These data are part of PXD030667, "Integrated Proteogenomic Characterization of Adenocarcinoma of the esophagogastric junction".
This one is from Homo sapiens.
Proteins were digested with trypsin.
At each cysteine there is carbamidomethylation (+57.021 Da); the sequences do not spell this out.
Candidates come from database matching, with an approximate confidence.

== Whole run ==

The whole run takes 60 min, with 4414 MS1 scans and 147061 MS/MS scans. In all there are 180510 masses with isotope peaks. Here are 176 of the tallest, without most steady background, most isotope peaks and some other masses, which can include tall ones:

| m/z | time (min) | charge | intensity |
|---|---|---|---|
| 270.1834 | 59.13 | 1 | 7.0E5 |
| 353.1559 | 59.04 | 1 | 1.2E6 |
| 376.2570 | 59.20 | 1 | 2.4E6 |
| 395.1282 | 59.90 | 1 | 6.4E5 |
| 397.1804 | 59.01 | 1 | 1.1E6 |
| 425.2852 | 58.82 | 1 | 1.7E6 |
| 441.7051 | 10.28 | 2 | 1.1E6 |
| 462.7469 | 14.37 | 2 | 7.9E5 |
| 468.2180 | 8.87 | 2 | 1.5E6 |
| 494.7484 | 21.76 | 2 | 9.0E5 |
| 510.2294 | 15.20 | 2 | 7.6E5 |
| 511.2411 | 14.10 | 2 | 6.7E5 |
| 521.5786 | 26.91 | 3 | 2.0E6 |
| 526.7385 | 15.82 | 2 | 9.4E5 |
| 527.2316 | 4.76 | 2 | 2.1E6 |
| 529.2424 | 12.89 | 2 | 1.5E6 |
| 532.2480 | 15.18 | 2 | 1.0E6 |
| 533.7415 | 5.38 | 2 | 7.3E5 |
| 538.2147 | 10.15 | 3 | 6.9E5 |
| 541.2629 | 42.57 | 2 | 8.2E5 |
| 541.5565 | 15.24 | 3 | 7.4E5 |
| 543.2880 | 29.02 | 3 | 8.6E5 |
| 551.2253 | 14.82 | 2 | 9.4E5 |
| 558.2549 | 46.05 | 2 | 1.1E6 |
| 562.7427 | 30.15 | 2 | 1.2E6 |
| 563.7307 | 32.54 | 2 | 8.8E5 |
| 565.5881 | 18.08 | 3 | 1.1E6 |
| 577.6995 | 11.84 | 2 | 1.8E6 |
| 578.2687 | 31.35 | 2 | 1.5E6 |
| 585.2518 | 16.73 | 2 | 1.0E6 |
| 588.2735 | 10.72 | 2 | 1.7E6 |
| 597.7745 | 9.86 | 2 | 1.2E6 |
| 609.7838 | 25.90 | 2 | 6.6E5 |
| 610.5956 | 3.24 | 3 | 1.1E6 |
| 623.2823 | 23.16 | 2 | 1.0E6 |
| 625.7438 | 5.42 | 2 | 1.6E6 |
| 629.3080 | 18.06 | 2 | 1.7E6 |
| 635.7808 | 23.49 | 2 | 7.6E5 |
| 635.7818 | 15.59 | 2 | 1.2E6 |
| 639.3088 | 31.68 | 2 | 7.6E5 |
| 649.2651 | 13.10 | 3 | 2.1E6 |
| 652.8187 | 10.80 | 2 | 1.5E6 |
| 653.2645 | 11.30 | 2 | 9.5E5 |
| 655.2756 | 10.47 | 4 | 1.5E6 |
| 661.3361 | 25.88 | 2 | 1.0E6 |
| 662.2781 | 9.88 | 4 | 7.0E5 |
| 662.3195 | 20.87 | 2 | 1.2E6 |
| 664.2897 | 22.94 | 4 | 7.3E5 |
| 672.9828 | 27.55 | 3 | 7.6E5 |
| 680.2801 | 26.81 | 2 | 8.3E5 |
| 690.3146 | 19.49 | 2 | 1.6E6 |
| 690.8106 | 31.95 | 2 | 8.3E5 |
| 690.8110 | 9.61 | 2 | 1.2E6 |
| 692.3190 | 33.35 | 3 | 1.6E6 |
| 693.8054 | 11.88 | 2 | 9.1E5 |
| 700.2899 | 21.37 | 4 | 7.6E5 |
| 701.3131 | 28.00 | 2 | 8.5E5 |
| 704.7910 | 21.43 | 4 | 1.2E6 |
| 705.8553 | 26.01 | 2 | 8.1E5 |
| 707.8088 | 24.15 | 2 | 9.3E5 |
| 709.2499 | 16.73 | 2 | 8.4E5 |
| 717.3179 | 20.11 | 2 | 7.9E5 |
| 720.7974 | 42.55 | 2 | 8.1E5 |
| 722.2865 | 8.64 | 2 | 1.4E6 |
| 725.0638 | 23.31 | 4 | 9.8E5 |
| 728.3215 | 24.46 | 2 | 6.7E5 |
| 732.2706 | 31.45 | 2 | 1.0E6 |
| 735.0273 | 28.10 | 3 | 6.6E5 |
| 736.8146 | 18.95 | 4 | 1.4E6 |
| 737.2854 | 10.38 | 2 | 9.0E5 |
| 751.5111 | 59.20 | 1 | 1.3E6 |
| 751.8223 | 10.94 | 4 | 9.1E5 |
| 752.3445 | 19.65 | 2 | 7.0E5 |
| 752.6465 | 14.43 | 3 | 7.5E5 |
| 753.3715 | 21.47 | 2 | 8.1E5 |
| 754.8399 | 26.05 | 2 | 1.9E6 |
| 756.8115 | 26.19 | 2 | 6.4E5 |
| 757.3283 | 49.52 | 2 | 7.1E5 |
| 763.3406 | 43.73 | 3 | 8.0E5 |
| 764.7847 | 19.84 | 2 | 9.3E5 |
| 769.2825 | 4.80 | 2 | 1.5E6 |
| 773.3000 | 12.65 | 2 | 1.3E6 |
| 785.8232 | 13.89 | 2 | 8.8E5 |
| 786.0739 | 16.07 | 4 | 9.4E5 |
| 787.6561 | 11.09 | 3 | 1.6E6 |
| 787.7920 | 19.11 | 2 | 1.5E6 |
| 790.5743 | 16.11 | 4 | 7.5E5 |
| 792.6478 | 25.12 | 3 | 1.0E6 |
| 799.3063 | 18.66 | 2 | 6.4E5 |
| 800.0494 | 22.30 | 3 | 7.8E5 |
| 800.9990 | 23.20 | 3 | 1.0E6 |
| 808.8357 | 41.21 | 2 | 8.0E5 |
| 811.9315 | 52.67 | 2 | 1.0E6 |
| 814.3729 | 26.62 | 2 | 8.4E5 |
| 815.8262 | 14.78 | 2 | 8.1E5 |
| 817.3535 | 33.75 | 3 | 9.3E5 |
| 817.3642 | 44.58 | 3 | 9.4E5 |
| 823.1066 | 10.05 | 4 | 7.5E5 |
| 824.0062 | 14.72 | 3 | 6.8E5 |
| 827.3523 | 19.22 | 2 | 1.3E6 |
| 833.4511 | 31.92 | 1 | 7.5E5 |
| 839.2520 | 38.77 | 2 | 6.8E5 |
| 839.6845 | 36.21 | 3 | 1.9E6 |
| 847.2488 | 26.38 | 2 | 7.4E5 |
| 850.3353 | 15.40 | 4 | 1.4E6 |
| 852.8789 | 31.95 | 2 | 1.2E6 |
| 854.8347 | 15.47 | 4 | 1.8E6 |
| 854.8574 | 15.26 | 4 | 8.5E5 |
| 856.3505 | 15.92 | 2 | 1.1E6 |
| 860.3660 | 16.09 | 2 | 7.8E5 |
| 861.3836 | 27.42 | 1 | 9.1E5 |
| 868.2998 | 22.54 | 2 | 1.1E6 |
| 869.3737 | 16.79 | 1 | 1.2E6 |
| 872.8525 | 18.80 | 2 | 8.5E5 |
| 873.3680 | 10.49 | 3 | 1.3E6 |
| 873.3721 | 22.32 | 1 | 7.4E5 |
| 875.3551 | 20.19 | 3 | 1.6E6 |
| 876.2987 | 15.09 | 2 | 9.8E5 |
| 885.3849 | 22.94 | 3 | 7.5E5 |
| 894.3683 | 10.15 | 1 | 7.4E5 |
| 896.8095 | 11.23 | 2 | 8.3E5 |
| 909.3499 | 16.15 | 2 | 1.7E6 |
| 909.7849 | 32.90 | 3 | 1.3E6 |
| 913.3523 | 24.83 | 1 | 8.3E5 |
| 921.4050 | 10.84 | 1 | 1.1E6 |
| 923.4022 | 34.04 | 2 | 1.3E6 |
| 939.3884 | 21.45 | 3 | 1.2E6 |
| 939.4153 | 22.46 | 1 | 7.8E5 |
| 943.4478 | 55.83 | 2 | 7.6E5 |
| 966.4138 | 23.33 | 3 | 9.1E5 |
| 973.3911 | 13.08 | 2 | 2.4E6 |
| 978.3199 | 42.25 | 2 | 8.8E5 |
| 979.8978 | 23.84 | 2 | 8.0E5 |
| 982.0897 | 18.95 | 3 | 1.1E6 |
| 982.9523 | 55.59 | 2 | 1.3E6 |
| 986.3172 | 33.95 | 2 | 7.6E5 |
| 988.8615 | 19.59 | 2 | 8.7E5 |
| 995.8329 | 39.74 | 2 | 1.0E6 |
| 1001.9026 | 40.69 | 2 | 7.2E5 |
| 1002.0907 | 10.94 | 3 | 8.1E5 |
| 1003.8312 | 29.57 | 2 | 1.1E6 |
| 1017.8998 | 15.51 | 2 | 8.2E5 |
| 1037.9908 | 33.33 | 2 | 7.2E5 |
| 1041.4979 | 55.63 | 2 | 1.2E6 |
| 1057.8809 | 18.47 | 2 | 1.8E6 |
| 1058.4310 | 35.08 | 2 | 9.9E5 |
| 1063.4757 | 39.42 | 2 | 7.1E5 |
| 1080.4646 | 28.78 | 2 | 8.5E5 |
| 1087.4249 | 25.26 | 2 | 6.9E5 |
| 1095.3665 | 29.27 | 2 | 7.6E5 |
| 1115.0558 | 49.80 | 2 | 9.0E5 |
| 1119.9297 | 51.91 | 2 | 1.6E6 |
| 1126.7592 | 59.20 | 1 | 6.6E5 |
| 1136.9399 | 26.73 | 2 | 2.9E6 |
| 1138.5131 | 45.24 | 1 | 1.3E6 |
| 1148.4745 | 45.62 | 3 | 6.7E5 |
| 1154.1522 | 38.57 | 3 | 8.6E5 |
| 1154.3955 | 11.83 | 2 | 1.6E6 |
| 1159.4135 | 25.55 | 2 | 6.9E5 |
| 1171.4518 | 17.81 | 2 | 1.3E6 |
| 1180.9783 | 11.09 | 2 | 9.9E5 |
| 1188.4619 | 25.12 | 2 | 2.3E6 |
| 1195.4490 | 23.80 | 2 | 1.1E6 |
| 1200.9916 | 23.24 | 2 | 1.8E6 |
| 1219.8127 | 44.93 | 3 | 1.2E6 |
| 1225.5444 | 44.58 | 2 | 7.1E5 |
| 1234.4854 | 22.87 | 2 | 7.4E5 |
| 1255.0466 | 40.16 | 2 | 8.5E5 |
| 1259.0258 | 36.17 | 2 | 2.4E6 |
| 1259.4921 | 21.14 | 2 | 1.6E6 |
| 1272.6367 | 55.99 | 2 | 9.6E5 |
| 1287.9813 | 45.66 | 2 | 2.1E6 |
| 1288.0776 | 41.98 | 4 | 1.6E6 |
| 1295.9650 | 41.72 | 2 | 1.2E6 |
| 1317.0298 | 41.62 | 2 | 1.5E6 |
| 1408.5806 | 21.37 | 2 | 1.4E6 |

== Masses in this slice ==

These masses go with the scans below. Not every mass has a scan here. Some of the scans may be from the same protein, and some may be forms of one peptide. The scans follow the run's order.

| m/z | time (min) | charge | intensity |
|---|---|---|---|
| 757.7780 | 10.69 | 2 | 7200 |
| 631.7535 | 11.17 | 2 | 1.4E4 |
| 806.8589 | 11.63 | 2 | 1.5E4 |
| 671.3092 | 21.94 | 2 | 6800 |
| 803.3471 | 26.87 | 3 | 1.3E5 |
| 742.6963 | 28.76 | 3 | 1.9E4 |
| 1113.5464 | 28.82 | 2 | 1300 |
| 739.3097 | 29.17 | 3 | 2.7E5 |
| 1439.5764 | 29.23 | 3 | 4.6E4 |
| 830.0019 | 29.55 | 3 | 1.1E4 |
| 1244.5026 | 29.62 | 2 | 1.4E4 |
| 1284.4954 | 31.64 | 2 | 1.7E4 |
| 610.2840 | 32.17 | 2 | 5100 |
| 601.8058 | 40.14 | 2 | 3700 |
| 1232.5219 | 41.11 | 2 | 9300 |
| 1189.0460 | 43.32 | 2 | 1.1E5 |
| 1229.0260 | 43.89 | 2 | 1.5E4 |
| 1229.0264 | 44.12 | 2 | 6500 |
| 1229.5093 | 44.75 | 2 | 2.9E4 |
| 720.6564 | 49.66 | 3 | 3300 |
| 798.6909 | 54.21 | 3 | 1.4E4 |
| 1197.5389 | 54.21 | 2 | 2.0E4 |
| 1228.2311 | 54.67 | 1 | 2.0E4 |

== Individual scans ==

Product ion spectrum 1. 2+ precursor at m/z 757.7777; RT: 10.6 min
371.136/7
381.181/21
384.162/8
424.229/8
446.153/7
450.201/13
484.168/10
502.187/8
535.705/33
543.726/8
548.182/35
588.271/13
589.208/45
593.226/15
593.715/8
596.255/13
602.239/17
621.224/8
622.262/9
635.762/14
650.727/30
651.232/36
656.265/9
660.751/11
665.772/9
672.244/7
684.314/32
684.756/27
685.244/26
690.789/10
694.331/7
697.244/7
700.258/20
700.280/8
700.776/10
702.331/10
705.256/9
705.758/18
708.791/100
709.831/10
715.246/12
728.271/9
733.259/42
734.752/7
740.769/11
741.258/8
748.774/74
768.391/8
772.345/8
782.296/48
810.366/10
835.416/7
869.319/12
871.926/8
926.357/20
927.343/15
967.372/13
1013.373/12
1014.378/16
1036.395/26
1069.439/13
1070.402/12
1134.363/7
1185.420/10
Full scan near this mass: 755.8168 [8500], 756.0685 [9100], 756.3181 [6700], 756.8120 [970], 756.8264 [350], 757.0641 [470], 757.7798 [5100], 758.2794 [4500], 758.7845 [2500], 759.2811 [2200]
Assignments: y3 381.181 | y4 548.182 | y5 685.244 | y6 782.296 | y7 869.319 | y8 926.357 | y9 1013.373 | y10 1070.402 | y10++ 535.705 | y11 1185.420 | y11++ 593.226 | y12++ 650.727 | y13++ 700.258 | b5 502.187 | b6 589.208 | b8 733.259 | b10 967.372 | b11 1134.363 | b13++ 684.756 | y4-H3PO4 450.201 | y6-H3PO4 684.314 | b5-H2O 484.168 | b8-H2O 715.246 | b11-H3PO4 1036.395 | b13-H3PO4++ 635.762 | prec-H3PO4++ 708.791 | prec-H2O++ 748.774 | y12++ 13C 651.232
Peptide matches:
1) DVDDGSGSPHS[Phospho]PHQ [0.99]
Protein: Serine/threonine-protein kinase WNK1 (WNK1, Q9H4A3)

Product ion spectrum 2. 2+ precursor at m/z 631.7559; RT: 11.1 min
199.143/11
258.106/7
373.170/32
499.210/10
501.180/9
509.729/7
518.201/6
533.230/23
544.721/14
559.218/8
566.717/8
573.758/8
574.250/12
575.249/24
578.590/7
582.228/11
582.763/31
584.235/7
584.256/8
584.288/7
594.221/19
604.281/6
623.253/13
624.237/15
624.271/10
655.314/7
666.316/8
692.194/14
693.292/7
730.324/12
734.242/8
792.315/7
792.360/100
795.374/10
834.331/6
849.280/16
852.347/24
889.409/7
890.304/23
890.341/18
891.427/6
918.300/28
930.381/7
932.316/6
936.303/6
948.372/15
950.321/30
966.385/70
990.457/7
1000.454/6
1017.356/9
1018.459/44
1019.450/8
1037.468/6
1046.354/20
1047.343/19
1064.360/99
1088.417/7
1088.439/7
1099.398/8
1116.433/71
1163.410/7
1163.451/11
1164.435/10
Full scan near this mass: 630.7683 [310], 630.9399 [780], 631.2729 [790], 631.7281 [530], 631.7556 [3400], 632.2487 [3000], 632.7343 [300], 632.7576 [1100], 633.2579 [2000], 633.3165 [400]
Assignments: y3 373.170 | y6 734.242 | y7 849.280 | y8 950.321 | y9 1064.360 | y10 1163.451 | y10++ 582.228 | b2 199.143 | b6 666.316 | b8 890.341 | b10 1116.433 | y2-H2O 258.106 | y5-H3PO4 499.210 | y8-H3PO4 852.347 | y8-H2O 932.316 | y9-H3PO4 966.385 | y9-H2O 1046.354 | y9-NH3 1047.343 | y10-H3PO4++ 533.230 | b8-H3PO4 792.360 | b9-H3PO4 889.409 | b10-H3PO4 1018.459 | b10-NH3 1099.398 | b10-H3PO4++ 509.729 | a10 1088.439 | prec-H3PO4++ 582.763 | prec-NH3++ 623.253
Peptide matches:
1) VVNTDHGS[Phospho]PEQ [0.99]
Protein: Splicing regulator SDE2 (SDE2, Q6IQ49)

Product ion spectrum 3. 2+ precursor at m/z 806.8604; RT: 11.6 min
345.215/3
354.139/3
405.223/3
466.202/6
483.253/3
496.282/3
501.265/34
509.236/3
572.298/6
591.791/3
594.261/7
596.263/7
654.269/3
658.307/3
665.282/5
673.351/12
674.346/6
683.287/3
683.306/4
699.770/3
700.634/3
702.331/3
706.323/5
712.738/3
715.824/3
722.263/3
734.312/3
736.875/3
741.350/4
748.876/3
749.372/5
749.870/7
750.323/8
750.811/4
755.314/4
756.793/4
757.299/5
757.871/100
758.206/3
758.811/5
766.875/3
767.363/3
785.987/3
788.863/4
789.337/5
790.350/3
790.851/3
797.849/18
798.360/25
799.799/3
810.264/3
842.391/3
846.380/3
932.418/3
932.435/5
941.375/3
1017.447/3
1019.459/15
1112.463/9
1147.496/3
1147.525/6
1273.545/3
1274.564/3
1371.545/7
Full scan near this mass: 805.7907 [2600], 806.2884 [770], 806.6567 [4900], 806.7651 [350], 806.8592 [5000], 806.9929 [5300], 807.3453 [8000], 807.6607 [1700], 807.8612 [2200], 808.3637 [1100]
Assignments: y5 501.265 | y6 572.298 | y7 673.351 | y10 932.435 | y11 1019.459 | y13 1147.525 | y15 1371.545 | y16++ 750.323 | b4 466.202 | b6 594.261 | b12 1112.463 | y5-H2O 483.253 | y15-H3PO4 1273.545 | b6-H3PO4 496.282 | b10-H3PO4 842.391 | b13-H2O++ 596.263 | b14-H3PO4++ 591.791 | prec-H3PO4++ 757.871 | prec-H2O++ 797.849 | prec-NH3++ 798.360
Peptide matches:
1) LKGS[Phospho]GASSGDTAPAADK [0.99]
Protein: Alpha-1,2-mannosyltransferase ALG9 (ALG9, Q9H6U8)

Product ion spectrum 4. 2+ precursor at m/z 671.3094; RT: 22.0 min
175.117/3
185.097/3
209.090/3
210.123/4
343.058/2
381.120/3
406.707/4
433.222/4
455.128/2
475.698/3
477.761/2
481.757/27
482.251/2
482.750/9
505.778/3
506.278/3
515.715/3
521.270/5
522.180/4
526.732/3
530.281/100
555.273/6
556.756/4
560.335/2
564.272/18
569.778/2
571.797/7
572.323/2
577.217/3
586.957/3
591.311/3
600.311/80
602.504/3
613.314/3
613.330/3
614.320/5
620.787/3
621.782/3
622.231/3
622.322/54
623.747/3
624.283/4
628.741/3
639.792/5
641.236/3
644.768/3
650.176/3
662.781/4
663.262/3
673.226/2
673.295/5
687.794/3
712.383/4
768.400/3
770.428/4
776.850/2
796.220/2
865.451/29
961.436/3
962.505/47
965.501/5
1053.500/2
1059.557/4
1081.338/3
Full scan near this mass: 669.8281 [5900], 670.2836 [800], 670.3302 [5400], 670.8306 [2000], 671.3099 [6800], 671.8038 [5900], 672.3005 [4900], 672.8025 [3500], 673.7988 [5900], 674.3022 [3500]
Assignments: y6 555.273 | y8 768.400 | y9 865.451 | y10 962.505 | y10++ 481.757 | y11 1059.557 | y11++ 530.281 | y12++ 620.787 | y12-H3PO4++ 571.797 | b10-H3PO4++ 477.761 | prec-H3PO4++ 622.322
Peptide matches:
1) TT[Phospho]PPPGRPPAPSS [0.95]
Protein: Protein LRATD2 (LRATD2, Q96KN1)

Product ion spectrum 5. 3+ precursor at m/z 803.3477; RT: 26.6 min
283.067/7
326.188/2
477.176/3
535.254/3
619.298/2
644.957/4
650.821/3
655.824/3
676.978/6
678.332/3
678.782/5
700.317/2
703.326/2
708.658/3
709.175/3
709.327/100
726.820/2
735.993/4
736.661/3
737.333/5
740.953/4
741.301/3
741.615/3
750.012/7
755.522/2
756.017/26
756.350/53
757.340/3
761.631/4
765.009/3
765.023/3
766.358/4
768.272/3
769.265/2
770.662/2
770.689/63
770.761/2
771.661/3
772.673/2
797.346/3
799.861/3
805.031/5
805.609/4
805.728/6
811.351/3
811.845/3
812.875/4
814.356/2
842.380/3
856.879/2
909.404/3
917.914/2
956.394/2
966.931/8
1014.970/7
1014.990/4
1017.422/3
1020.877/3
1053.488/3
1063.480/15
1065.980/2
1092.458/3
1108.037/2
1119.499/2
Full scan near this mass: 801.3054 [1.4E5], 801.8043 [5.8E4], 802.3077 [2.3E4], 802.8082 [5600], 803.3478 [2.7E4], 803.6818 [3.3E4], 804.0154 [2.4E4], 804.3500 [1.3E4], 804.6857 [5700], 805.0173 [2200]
Assignments: y3 326.188 | y9 956.394 | y13++ 678.782 | y16++ 811.351 | y18++ 917.914 | y20++ 1014.970 | y20+++ 676.978 | y21++ 1063.480 | y21+++ 709.327 | b2 283.067 | b4 477.176 | b14++ 726.820 | y18-NH3++ 909.404 | prec-H3PO4+++ 770.689 | prec-H2O+++ 797.346 | y16++ 13C 811.845
Peptide matches:
1) TT[Phospho]PPPGRPPAPSSEEEDGEAVAH [0.65]
2) T[Phospho]TPPPGRPPAPSSEEEDGEAVAH [0.25]
Localization is not certain.
Protein: Protein LRATD2 (LRATD2, Q96KN1)

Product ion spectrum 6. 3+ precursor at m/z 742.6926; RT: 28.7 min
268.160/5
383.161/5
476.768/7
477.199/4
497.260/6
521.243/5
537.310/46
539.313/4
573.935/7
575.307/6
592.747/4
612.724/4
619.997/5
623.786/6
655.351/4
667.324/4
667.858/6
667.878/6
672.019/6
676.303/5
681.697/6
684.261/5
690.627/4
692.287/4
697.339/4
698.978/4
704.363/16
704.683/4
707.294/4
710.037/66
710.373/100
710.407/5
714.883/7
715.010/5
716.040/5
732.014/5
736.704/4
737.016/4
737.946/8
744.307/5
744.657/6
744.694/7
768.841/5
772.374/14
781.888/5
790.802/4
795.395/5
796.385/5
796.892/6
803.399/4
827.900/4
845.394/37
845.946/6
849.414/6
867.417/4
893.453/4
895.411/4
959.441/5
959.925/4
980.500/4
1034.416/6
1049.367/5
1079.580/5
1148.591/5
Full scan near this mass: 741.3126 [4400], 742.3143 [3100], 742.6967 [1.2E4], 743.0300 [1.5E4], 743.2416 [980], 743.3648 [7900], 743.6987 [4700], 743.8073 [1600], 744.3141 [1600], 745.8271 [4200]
Assignments: y5 537.310 | y7 795.395 | y11++ 623.786 | y14++ 772.374 | b8 867.417 | b9 980.500 | b10 1079.580 | b15++ 845.394 | y11-H3PO4 1148.591 | y15-NH3++ 827.900 | b8-H2O 849.414 | b17-H3PO4++ 893.453 | prec-H3PO4+++ 710.037 | prec-H2O+++ 736.704 | prec-NH3+++ 737.016 | prec-H3PO4+++ 13C 710.373
Peptide matches:
1) DRPVSQPSLVGS[Phospho]KEEPPPAR [0.90]
Protein: Serine/threonine-protein kinase WNK1 (WNK1, Q9H4A3)

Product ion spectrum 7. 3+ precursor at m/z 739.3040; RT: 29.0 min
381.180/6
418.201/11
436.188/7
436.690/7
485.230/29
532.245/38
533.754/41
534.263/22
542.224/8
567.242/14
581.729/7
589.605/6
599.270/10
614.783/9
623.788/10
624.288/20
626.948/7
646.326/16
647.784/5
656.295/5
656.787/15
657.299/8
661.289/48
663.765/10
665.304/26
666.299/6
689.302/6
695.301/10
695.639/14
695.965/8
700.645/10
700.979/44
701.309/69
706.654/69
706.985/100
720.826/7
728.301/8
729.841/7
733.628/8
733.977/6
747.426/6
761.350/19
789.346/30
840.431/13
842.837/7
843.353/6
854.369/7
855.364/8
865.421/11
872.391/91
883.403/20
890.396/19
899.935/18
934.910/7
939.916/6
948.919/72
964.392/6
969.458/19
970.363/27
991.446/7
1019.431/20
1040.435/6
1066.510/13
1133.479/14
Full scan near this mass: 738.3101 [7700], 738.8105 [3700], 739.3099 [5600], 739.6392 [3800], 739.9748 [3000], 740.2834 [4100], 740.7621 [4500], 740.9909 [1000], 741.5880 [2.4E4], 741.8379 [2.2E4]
Assignments: -
Peptide matches: no peptide assigned

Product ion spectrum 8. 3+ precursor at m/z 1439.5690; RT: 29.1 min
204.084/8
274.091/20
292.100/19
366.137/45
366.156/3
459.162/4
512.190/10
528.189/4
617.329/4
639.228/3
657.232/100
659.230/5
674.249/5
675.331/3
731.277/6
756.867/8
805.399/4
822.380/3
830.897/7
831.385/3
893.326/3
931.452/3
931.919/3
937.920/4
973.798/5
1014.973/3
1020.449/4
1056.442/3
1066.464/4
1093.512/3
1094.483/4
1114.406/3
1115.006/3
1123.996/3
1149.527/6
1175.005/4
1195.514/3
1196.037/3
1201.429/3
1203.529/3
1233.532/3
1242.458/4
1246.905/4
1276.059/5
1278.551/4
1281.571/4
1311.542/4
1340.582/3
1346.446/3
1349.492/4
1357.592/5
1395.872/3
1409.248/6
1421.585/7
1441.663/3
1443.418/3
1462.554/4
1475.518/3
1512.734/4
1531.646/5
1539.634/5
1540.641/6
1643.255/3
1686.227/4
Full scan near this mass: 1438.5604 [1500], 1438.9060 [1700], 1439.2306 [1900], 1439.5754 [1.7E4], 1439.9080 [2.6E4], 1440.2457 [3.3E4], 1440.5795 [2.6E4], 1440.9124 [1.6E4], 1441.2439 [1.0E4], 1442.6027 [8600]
Assignments: -
Peptide matches: no peptide assigned

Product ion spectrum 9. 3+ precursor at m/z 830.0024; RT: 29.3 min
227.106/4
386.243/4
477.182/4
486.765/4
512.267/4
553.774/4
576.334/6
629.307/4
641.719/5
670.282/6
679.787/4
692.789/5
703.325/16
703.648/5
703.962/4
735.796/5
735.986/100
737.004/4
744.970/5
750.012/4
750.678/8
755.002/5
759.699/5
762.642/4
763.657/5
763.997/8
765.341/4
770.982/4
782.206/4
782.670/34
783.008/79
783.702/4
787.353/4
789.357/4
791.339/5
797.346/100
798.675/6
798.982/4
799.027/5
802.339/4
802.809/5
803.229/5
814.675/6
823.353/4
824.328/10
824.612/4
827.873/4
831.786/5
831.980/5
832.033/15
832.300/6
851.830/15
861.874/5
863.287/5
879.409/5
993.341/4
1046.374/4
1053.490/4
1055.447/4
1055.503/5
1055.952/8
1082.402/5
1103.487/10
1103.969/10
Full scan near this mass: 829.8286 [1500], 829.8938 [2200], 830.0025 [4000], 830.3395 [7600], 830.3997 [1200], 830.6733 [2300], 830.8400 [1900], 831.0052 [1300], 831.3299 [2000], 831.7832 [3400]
Assignments: y15++ 802.809 | y21++ 1103.487 | y21+++ 735.986 | b4 477.182 | b7 787.353 | y16-H3PO4++ 802.339 | prec-H3PO4+++ 797.346 | prec-NH3+++ 824.328
Peptide matches:
1) TT[Phospho]PPPGRPPAPSS[Phospho]EEEDGEAVAH [0.25]
2) TT[Phospho]PPPGRPPAPS[Phospho]SEEEDGEAVAH [0.20]
3) T[Phospho]TPPPGRPPAPSS[Phospho]EEEDGEAVAH [0.05]
Localization is not certain.
Protein: Protein LRATD2 (LRATD2, Q96KN1), if the peptide is right

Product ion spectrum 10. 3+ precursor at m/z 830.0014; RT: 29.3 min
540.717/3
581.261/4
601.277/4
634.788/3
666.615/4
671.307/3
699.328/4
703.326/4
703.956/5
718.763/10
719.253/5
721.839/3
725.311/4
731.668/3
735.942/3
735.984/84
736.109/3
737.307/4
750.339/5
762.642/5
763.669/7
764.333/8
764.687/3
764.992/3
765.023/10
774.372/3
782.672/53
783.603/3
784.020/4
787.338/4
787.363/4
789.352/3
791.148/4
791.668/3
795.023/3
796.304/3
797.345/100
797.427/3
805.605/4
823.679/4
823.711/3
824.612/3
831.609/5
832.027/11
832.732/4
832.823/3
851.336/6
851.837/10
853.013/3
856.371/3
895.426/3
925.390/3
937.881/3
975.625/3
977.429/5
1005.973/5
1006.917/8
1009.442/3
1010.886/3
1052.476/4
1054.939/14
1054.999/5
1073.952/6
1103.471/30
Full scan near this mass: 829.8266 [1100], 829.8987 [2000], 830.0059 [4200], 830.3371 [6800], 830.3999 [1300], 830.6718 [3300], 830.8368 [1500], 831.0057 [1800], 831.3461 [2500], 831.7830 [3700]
Assignments: y13++ 718.763 | y16++ 851.336 | y20++ 1054.939 | y21++ 1103.471 | y21+++ 735.984 | b7 787.338 | b10 1052.476 | y20-H3PO4++ 1005.973 | prec-H3PO4+++ 797.345 | y16++ 13C 851.837
Peptide matches:
1) TT[Phospho]PPPGRPPAPSS[Phospho]EEEDGEAVAH [0.25]
2) TT[Phospho]PPPGRPPAPS[Phospho]SEEEDGEAVAH [0.20]
3) T[Phospho]TPPPGRPPAPSS[Phospho]EEEDGEAVAH [0.10]
4) T[Phospho]TPPPGRPPAPS[Phospho]SEEEDGEAVAH [0.05]
Localization is not certain.
Protein: Protein LRATD2 (LRATD2, Q96KN1), if the peptide is right

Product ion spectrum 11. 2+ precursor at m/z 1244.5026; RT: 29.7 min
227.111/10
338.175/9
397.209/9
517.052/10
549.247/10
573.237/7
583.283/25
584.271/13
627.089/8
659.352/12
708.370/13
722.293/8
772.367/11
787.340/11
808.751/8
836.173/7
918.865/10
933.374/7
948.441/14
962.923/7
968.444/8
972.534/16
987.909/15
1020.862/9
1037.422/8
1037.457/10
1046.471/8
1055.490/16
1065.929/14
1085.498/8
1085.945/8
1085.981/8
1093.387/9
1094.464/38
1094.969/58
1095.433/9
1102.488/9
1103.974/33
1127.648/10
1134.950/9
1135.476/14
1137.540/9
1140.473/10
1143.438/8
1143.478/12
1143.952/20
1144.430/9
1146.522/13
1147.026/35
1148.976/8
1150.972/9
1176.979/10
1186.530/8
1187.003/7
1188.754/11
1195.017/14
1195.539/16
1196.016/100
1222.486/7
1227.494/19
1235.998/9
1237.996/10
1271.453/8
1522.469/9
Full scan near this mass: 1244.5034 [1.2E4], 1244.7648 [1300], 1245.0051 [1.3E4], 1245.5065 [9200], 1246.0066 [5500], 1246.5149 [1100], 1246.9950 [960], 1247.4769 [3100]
Assignments: y2 227.111 | y6 583.283 | y21++ 1143.478 | b4 397.209 | b10 972.534 | y19-H2O++ 1037.422 | y20-H2O++ 1085.945 | y21-H3PO4++ 1094.464 | y21-NH3++ 1134.950 | prec-H3PO4++ 1195.539 | prec-NH3++ 1235.998 | y21-H3PO4++ 13C 1094.969
Peptide matches:
1) TTPPPGRPPAPS[Phospho]S[Phospho]EEEDGEAVAH [0.60]
Protein: Protein LRATD2 (LRATD2, Q96KN1), if the peptide is right

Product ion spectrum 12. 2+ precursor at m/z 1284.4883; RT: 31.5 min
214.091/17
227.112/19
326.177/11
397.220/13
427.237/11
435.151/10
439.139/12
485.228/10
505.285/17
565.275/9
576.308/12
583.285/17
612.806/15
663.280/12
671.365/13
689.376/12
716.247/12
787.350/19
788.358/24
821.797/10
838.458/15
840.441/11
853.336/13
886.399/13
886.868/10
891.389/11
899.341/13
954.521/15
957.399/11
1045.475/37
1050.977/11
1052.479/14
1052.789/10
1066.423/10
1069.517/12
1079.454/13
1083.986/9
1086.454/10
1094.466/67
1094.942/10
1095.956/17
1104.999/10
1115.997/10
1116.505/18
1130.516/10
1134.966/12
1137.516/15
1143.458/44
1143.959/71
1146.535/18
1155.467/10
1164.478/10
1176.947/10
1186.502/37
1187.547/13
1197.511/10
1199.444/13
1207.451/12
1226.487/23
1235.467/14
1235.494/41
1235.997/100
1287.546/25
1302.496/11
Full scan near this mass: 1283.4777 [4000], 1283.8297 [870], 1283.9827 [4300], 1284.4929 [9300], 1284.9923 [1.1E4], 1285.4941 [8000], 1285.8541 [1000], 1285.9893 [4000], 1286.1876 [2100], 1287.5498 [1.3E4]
Assignments: y2 227.112 | y3 326.177 | y4 397.220 | y6 583.285 | y20++ 1094.942 | y21++ 1143.458 | b7 787.350 | b10 1052.479 | y6-H2O 565.275 | y21-H3PO4++ 1094.466 | y21-NH3++ 1134.966 | b7-H3PO4 689.376 | b10-H3PO4 954.521 | prec-H3PO4++ 1235.494 | internal PPPGR 505.285 | y21++ 13C 1143.959 | prec-H3PO4++ 13C 1235.997
Peptide matches:
1) TT[Phospho]PPPGRPPAPS[Phospho]S[Phospho]EEEDGEAVAH [0.75]
2) T[Phospho]TPPPGRPPAPS[Phospho]S[Phospho]EEEDGEAVAH [0.15]
Localization is not certain.
Protein: Protein LRATD2 (LRATD2, Q96KN1)

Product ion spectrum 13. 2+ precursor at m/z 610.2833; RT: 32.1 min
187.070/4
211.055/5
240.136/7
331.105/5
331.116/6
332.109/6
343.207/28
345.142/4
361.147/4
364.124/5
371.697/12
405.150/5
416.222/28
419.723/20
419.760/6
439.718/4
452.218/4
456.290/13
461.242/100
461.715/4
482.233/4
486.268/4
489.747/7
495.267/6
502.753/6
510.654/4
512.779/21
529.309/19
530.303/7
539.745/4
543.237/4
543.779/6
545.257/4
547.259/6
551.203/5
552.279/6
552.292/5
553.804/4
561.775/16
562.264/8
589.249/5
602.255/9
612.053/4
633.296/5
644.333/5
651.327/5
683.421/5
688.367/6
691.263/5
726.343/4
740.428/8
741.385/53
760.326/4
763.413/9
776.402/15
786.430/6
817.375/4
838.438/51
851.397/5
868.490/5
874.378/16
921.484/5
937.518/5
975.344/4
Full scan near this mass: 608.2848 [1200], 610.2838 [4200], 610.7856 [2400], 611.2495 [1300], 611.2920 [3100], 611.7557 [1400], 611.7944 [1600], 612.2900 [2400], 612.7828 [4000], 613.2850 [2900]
Assignments: y4 416.222 | y5 529.309 | y6 644.333 | y7 741.385 | y8 838.438 | y8++ 419.723 | b6 691.263 | y9-H3PO4++ 461.242 | b3-H2O 364.124
Peptide matches:
1) VTT[Phospho]PPDIPGSR [0.95]
Protein: Mitochondrial outer membrane protein SLC25A46 (SLC25A46, Q96AG3)

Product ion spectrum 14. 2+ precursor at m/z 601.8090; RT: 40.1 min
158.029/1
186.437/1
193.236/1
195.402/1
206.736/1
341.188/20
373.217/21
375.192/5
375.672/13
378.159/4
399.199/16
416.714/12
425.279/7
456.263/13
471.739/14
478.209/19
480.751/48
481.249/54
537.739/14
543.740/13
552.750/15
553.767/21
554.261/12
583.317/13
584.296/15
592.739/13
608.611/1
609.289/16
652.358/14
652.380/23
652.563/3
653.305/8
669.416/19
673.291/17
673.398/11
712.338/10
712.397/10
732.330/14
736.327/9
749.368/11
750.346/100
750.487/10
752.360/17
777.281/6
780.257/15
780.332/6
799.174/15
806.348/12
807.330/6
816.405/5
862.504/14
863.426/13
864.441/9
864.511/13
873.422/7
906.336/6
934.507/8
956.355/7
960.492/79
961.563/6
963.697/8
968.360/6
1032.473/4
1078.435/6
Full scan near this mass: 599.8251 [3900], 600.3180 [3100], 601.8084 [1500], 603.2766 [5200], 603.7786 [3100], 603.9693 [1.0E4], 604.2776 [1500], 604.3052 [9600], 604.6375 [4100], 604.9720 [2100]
Assignments: y3 373.217 | y5 653.305 | y6 750.346 | y7 863.426 | y8 960.492 | y8++ 480.751 | y4-H3PO4 456.263 | y6-H3PO4 652.380 | y6-H2O 732.330 | y8-H3PO4 862.504 | y8-H2O++ 471.739 | y8++ 13C 481.249
Peptide matches:
1) IEPLPVT[Phospho]PTR [0.98]
Protein: Serine/threonine-protein kinase PAK 1 (PAK1, Q13153)

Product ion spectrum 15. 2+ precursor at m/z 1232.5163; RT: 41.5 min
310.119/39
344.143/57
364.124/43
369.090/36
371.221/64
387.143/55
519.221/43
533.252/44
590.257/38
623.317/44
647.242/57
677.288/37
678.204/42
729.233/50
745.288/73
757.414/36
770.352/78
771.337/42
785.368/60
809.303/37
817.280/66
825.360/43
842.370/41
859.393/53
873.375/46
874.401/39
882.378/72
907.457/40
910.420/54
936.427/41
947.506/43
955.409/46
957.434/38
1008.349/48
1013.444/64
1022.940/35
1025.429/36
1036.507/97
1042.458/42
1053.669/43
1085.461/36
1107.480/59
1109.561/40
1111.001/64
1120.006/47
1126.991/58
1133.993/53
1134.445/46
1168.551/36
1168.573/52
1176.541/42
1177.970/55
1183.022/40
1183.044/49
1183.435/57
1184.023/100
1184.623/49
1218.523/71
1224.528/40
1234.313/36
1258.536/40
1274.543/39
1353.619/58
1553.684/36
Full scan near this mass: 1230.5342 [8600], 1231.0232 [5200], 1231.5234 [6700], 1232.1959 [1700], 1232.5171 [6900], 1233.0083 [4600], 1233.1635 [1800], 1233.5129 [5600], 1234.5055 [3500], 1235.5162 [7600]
Assignments: y10 1109.561 | y12 1353.619 | y19++ 1085.461 | b6 745.288 | b7 873.375
Peptide matches:
1) YMSFTDKS[Phospho]AEDYNSSNALNVK [0.75]
2) YMS[Phospho]FTDKSAEDYNSSNALNVK [0.05]
Localization is not certain.
Protein: Serine/threonine-protein kinase PAK 1 (PAK1, Q13153), if the peptide is right

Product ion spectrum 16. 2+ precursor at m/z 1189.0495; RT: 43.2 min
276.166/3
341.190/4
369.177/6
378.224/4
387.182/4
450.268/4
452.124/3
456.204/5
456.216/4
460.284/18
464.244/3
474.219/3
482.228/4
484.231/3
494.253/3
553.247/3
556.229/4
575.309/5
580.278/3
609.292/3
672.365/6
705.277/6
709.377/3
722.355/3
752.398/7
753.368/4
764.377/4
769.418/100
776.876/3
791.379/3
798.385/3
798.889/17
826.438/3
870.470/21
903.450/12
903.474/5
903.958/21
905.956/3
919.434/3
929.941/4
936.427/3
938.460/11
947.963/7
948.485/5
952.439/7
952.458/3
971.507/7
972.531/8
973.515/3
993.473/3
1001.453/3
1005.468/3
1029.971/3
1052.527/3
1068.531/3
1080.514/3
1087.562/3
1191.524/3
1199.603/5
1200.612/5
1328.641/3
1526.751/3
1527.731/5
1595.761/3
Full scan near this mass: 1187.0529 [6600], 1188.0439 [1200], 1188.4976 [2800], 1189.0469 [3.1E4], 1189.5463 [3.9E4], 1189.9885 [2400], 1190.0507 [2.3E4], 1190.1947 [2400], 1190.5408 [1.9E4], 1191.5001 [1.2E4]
Assignments: y2 276.166 | y4 460.284 | y5 575.309 | y6 672.365 | y7 769.418 | y8 870.470 | y9 971.507 | y11 1199.603 | y12 1328.641 | y14 1526.751 | y17++ 952.439 | b4 387.182 | b5 474.219 | y7-NH3 752.398 | y10-NH3 1068.531 | y15-H3PO4 1595.761 | y15-H3PO4++ 798.385 | y17-H3PO4++ 903.450 | b4-H2O 369.177 | b5-H2O 456.204 | b8-H3PO4 753.368 | b11-H3PO4 1080.514 | y17-H3PO4++ 13C 903.958 | y11 13C 1200.612
Peptide matches:
1) DVATSPIS[Phospho]PTENNTTPPDALTR [0.98]
Protein: Serine/threonine-protein kinase PAK 1 (PAK1, Q13153)

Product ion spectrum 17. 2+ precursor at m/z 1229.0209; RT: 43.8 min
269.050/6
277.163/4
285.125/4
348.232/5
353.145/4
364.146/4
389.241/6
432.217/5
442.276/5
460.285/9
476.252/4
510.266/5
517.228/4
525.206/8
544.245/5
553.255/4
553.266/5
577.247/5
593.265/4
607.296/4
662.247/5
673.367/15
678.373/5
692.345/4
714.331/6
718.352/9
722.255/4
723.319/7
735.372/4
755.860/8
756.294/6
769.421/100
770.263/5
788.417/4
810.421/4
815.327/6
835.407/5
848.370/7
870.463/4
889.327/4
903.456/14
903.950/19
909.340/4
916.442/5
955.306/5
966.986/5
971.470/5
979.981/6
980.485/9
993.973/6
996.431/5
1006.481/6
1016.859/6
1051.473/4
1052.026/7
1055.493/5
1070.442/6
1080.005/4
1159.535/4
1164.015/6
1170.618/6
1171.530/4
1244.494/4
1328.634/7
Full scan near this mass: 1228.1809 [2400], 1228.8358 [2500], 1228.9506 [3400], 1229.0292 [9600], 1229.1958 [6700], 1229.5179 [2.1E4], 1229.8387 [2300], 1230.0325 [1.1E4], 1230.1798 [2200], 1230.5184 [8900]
Compared with scan 16, the neutral mass is about 79.94 Da heavier. Shared peaks include that scan's y4, y7, y8 and y12.
Assignments: y4 460.285 | y7 769.421 | y8 870.463 | y12 1328.634 | y4-H2O 442.276 | y17-H3PO4++ 903.456 | b6-H3PO4 553.266 | y17-H3PO4++ 13C 903.950
Peptide matches:
1) DVATS[Phospho]PIS[Phospho]PTENNTTPPDALTR [0.70]
2) DVAT[Phospho]SPIS[Phospho]PTENNTTPPDALTR [0.10]
Localization is not certain.
Protein: Serine/threonine-protein kinase PAK 1 (PAK1, Q13153), if the peptide is right

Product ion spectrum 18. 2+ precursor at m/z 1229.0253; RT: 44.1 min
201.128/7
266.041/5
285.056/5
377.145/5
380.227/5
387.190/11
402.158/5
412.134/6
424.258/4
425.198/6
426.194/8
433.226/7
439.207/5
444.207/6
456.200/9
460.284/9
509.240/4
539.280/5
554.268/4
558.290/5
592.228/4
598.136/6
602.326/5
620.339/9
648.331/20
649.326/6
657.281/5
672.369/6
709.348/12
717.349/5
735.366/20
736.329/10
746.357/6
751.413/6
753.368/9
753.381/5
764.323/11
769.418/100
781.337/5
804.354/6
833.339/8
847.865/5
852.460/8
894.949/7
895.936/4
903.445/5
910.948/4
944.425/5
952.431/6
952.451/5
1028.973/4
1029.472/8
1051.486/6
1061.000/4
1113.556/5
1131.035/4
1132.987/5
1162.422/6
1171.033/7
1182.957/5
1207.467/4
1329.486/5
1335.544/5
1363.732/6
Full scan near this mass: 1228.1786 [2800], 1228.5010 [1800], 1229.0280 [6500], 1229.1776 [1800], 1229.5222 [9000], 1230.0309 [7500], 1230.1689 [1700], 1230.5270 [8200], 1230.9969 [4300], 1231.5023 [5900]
Relative to scan 16, the neutral mass is about 79.95 Da heavier. Shared peaks include scan 16's b4, y4, y6, y7 and y17++.
Assignments: y4 460.284 | y6 672.369 | y7 769.418 | y9 1051.486 | y17++ 952.451 | b4 387.190 | b7 764.323 | y5-NH3 558.290 | y7-H2O 751.413 | y8-H3PO4 852.460 | y17-H3PO4++ 903.445 | b5-H3PO4 456.200 | b8-H3PO4 753.381 | b8-H2O 833.339 | a7 736.329 | internal PTENNT 657.281
Peptide matches:
1) DVATS[Phospho]PISPTENNTT[Phospho]PPDALTR [0.80]
Protein: Serine/threonine-protein kinase PAK 1 (PAK1, Q13153), if the peptide is right

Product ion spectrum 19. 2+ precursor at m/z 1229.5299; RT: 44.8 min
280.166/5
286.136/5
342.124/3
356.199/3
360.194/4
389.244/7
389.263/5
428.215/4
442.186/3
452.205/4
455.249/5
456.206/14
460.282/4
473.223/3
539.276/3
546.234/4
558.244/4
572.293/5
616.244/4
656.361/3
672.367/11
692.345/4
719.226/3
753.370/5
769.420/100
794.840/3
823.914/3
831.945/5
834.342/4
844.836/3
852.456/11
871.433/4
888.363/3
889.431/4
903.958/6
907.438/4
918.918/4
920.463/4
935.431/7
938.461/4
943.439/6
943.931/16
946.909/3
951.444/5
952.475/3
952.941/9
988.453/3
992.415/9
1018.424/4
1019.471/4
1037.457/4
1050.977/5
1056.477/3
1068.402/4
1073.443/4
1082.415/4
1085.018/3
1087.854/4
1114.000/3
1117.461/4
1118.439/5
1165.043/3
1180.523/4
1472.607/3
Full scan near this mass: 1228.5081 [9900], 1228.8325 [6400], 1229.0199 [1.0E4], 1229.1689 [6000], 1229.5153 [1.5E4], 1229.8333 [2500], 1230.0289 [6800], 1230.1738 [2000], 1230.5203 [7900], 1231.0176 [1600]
Assignments: y3 389.244 | y4 460.282 | y6 672.367 | y7 769.420 | y17++ 992.415 | b3 286.136 | y8-H3PO4 852.456 | y14-H2O++ 794.840 | y17-H3PO4++ 943.439 | y19-H3PO4++ 1037.457 | b5-H2O 456.206 | b8-H3PO4 753.370 | internal PTEN 442.186
Peptide matches:
1) DVATSPIS[Phospho]PTENNTT[Phospho]PPDALTR selected as M+1 [0.55]
2) DVATSPISPT[Phospho]ENNTT[Phospho]PPDALTR selected as M+1 [0.15]
3) DVATS[Phospho]PISPTENNTT[Phospho]PPDALTR selected as M+1 [0.05]
4) DVATSPISPTENNT[Phospho]T[Phospho]PPDALTR selected as M+1 [0.05]
Localization is not certain.
Protein: Serine/threonine-protein kinase PAK 1 (PAK1, Q13153)

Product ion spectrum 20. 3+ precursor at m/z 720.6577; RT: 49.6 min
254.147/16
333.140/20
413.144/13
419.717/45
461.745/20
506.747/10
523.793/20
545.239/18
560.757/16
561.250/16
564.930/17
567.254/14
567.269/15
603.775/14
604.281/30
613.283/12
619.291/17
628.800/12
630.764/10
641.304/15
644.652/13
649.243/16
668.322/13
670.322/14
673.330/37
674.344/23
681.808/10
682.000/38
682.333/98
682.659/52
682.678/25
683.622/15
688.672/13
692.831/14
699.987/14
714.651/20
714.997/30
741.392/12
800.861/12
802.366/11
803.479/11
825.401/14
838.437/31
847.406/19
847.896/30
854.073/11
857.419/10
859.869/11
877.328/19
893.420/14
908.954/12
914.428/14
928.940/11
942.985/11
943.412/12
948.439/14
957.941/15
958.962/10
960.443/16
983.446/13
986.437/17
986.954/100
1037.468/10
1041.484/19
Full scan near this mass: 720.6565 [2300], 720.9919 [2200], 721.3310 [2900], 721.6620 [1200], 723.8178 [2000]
Assignments: y7 741.392 | y8 838.437 | y8++ 419.717 | y10++ 560.757 | y16++ 914.428 | y17++ 957.941 | y18++ 986.437 | b4 333.140 | b6 561.250 | y15-H2O++ 847.896 | y17-H3PO4++ 908.954 | prec-H2O+++ 714.651 | prec-NH3+++ 714.997
Peptide matches:
1) STGSDLGHWVT[Phospho]TPPDIPGSR [0.20]
2) STGSDLGHWVTT[Phospho]PPDIPGSR [0.15]
Localization is not certain.
Protein: Mitochondrial outer membrane protein SLC25A46 (SLC25A46, Q96AG3), if the peptide is right

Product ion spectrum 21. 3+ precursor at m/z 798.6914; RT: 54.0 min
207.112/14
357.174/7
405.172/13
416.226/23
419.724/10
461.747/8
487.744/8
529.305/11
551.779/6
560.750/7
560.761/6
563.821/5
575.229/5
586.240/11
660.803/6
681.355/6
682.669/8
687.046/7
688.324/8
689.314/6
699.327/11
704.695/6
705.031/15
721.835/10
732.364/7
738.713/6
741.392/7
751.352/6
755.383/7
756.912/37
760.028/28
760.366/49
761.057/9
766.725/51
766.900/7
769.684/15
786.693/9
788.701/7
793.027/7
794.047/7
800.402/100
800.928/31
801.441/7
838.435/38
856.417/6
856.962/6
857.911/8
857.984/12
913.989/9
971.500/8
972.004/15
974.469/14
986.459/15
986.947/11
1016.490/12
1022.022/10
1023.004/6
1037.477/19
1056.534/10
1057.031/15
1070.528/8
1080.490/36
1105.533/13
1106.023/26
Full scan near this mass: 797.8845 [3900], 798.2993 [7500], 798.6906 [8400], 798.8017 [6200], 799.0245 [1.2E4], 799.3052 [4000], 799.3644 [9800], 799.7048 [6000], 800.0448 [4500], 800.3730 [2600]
Against scan 13, this peptide measures about 1174.50 Da heavier. The peaks in common include scan 13's y4, y5, y7, y8 and y8++.
Assignments: y4 416.226 | y5 529.305 | y7 741.392 | y8 838.435 | y8++ 419.724 | y10++ 560.750 | y18++ 986.459 | y20++ 1080.490 | y21+++ 769.684 | b13++ 688.324 | b4-H2O 405.172 | a2 207.112 | prec-NH3+++ 793.027
Peptide matches:
1) SFSTGSDLGHWVTT[Phospho]PPDIPGSR [0.50]
2) SFSTGSDLGHWVT[Phospho]TPPDIPGSR [0.30]
Localization is not certain.
Protein: Mitochondrial outer membrane protein SLC25A46 (SLC25A46, Q96AG3)

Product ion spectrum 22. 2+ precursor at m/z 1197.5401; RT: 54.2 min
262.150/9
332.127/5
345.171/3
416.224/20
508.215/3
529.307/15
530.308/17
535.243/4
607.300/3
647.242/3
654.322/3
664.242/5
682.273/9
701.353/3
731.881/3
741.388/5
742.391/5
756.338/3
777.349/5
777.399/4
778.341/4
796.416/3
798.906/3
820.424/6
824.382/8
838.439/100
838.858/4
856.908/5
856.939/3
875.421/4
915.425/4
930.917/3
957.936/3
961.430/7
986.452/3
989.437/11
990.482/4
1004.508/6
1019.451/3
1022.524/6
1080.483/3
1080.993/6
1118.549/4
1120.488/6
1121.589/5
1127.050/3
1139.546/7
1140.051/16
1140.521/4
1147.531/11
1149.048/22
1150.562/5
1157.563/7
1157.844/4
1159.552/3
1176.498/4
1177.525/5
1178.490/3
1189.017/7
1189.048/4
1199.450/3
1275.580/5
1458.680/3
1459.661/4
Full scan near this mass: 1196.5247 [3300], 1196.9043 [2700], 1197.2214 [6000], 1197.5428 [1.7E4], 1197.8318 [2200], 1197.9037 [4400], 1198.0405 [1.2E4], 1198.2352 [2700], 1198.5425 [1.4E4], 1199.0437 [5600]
Against scan 13, the neutral mass is about 1174.51 Da heavier. Shared peaks include that scan's y4, y5, y7 and y8.
Assignments: y2 262.150 | y4 416.224 | y5 529.307 | y7 741.388 | y8 838.439 | y9 1019.451 | y15++ 856.908 | y17++ 957.936 | y18++ 986.452 | y20++ 1080.483 | b10 989.437 | y8-H2O 820.424 | y10-H3PO4 1022.524 | y11-H3PO4 1121.589 | a10 961.430 | prec-NH3++ 1189.017 | y20++ 13C 1080.993
Peptide matches:
1) SFSTGSDLGHWVTT[Phospho]PPDIPGSR [0.98]
Protein: Mitochondrial outer membrane protein SLC25A46 (SLC25A46, Q96AG3)

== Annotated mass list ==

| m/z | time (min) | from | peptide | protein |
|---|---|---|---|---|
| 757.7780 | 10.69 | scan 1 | DVDDGSGSPHS[Phospho]PHQ | WNK1 |
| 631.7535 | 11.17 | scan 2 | VVNTDHGS[Phospho]PEQ | SDE2 |
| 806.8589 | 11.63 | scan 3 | LKGS[Phospho]GASSGDTAPAADK | ALG9 |
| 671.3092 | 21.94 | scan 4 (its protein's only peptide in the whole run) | TT[Phospho]PPPGRPPAPSS | LRATD2 (rests on one peptide) |
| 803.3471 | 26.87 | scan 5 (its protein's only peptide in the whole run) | TT[Phospho]PPPGRPPAPSSEEEDGEAVAH (site uncertain) | LRATD2 (rests on one peptide) |
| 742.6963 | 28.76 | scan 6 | DRPVSQPSLVGS[Phospho]KEEPPPAR | WNK1 |
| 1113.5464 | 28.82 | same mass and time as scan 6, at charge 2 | DRPVSQPSLVGS[Phospho]KEEPPPAR | WNK1 |
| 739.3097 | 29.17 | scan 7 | unlabelled | - |
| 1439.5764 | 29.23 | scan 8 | unlabelled | - |
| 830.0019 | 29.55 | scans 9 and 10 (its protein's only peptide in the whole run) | TT[Phospho]PPPGRPPAPSS[Phospho]EEEDGEAVAH (only a guess) | LRATD2, if the peptide is right (rests on one peptide) |
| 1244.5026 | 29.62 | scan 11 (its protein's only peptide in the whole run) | TTPPPGRPPAPS[Phospho]S[Phospho]EEEDGEAVAH (uncertain) | LRATD2, if the peptide is right (rests on one peptide) |
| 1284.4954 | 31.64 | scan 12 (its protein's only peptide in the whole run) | TT[Phospho]PPPGRPPAPS[Phospho]S[Phospho]EEEDGEAVAH (site uncertain) | LRATD2 (rests on one peptide) |
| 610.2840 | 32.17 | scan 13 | VTT[Phospho]PPDIPGSR | SLC25A46 |
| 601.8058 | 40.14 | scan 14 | IEPLPVT[Phospho]PTR | PAK1 |
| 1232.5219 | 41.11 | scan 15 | YMSFTDKS[Phospho]AEDYNSSNALNVK (uncertain) | PAK1, if the peptide is right |
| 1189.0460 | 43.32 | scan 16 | DVATSPIS[Phospho]PTENNTTPPDALTR | PAK1 |
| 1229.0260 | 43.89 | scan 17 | DVATS[Phospho]PIS[Phospho]PTENNTTPPDALTR (uncertain) | PAK1, if the peptide is right |
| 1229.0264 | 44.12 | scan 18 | DVATS[Phospho]PISPTENNTT[Phospho]PPDALTR (uncertain) | PAK1, if the peptide is right |
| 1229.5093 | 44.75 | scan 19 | DVATSPIS[Phospho]PTENNTT[Phospho]PPDALTR selected as M+1 (site uncertain) | PAK1 |
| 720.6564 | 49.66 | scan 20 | STGSDLGHWVT[Phospho]TPPDIPGSR (only a guess) | SLC25A46, if the peptide is right |
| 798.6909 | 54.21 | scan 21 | SFSTGSDLGHWVTT[Phospho]PPDIPGSR (site uncertain) | SLC25A46 |
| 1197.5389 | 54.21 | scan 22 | SFSTGSDLGHWVTT[Phospho]PPDIPGSR | SLC25A46 |
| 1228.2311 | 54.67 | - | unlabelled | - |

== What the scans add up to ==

- Scans 1 and 6: 2 peptides of Serine/threonine-protein kinase WNK1 (WNK1, Q9H4A3). These scans cover residues 163-182 and 2022-2035 of its 2382 residues.
- Scans 4, 5 and 12: 2 peptides of Protein LRATD2 (LRATD2, Q96KN1). These scans cover residues 288-310 of its 310 residues. Scans 9, 10 and 11 may belong here too.
- Scans 13, 21 and 22: 2 peptides of Mitochondrial outer membrane protein SLC25A46 (SLC25A46, Q96AG3). These scans cover residues 32-53 of its 418 residues. Scan 20 may belong here too.
- Scans 14, 16 and 19: 2 peptides of Serine/threonine-protein kinase PAK 1 (PAK1, Q13153). These scans cover residues 206-237 of its 545 residues. Scans 15, 17 and 18 may belong here too.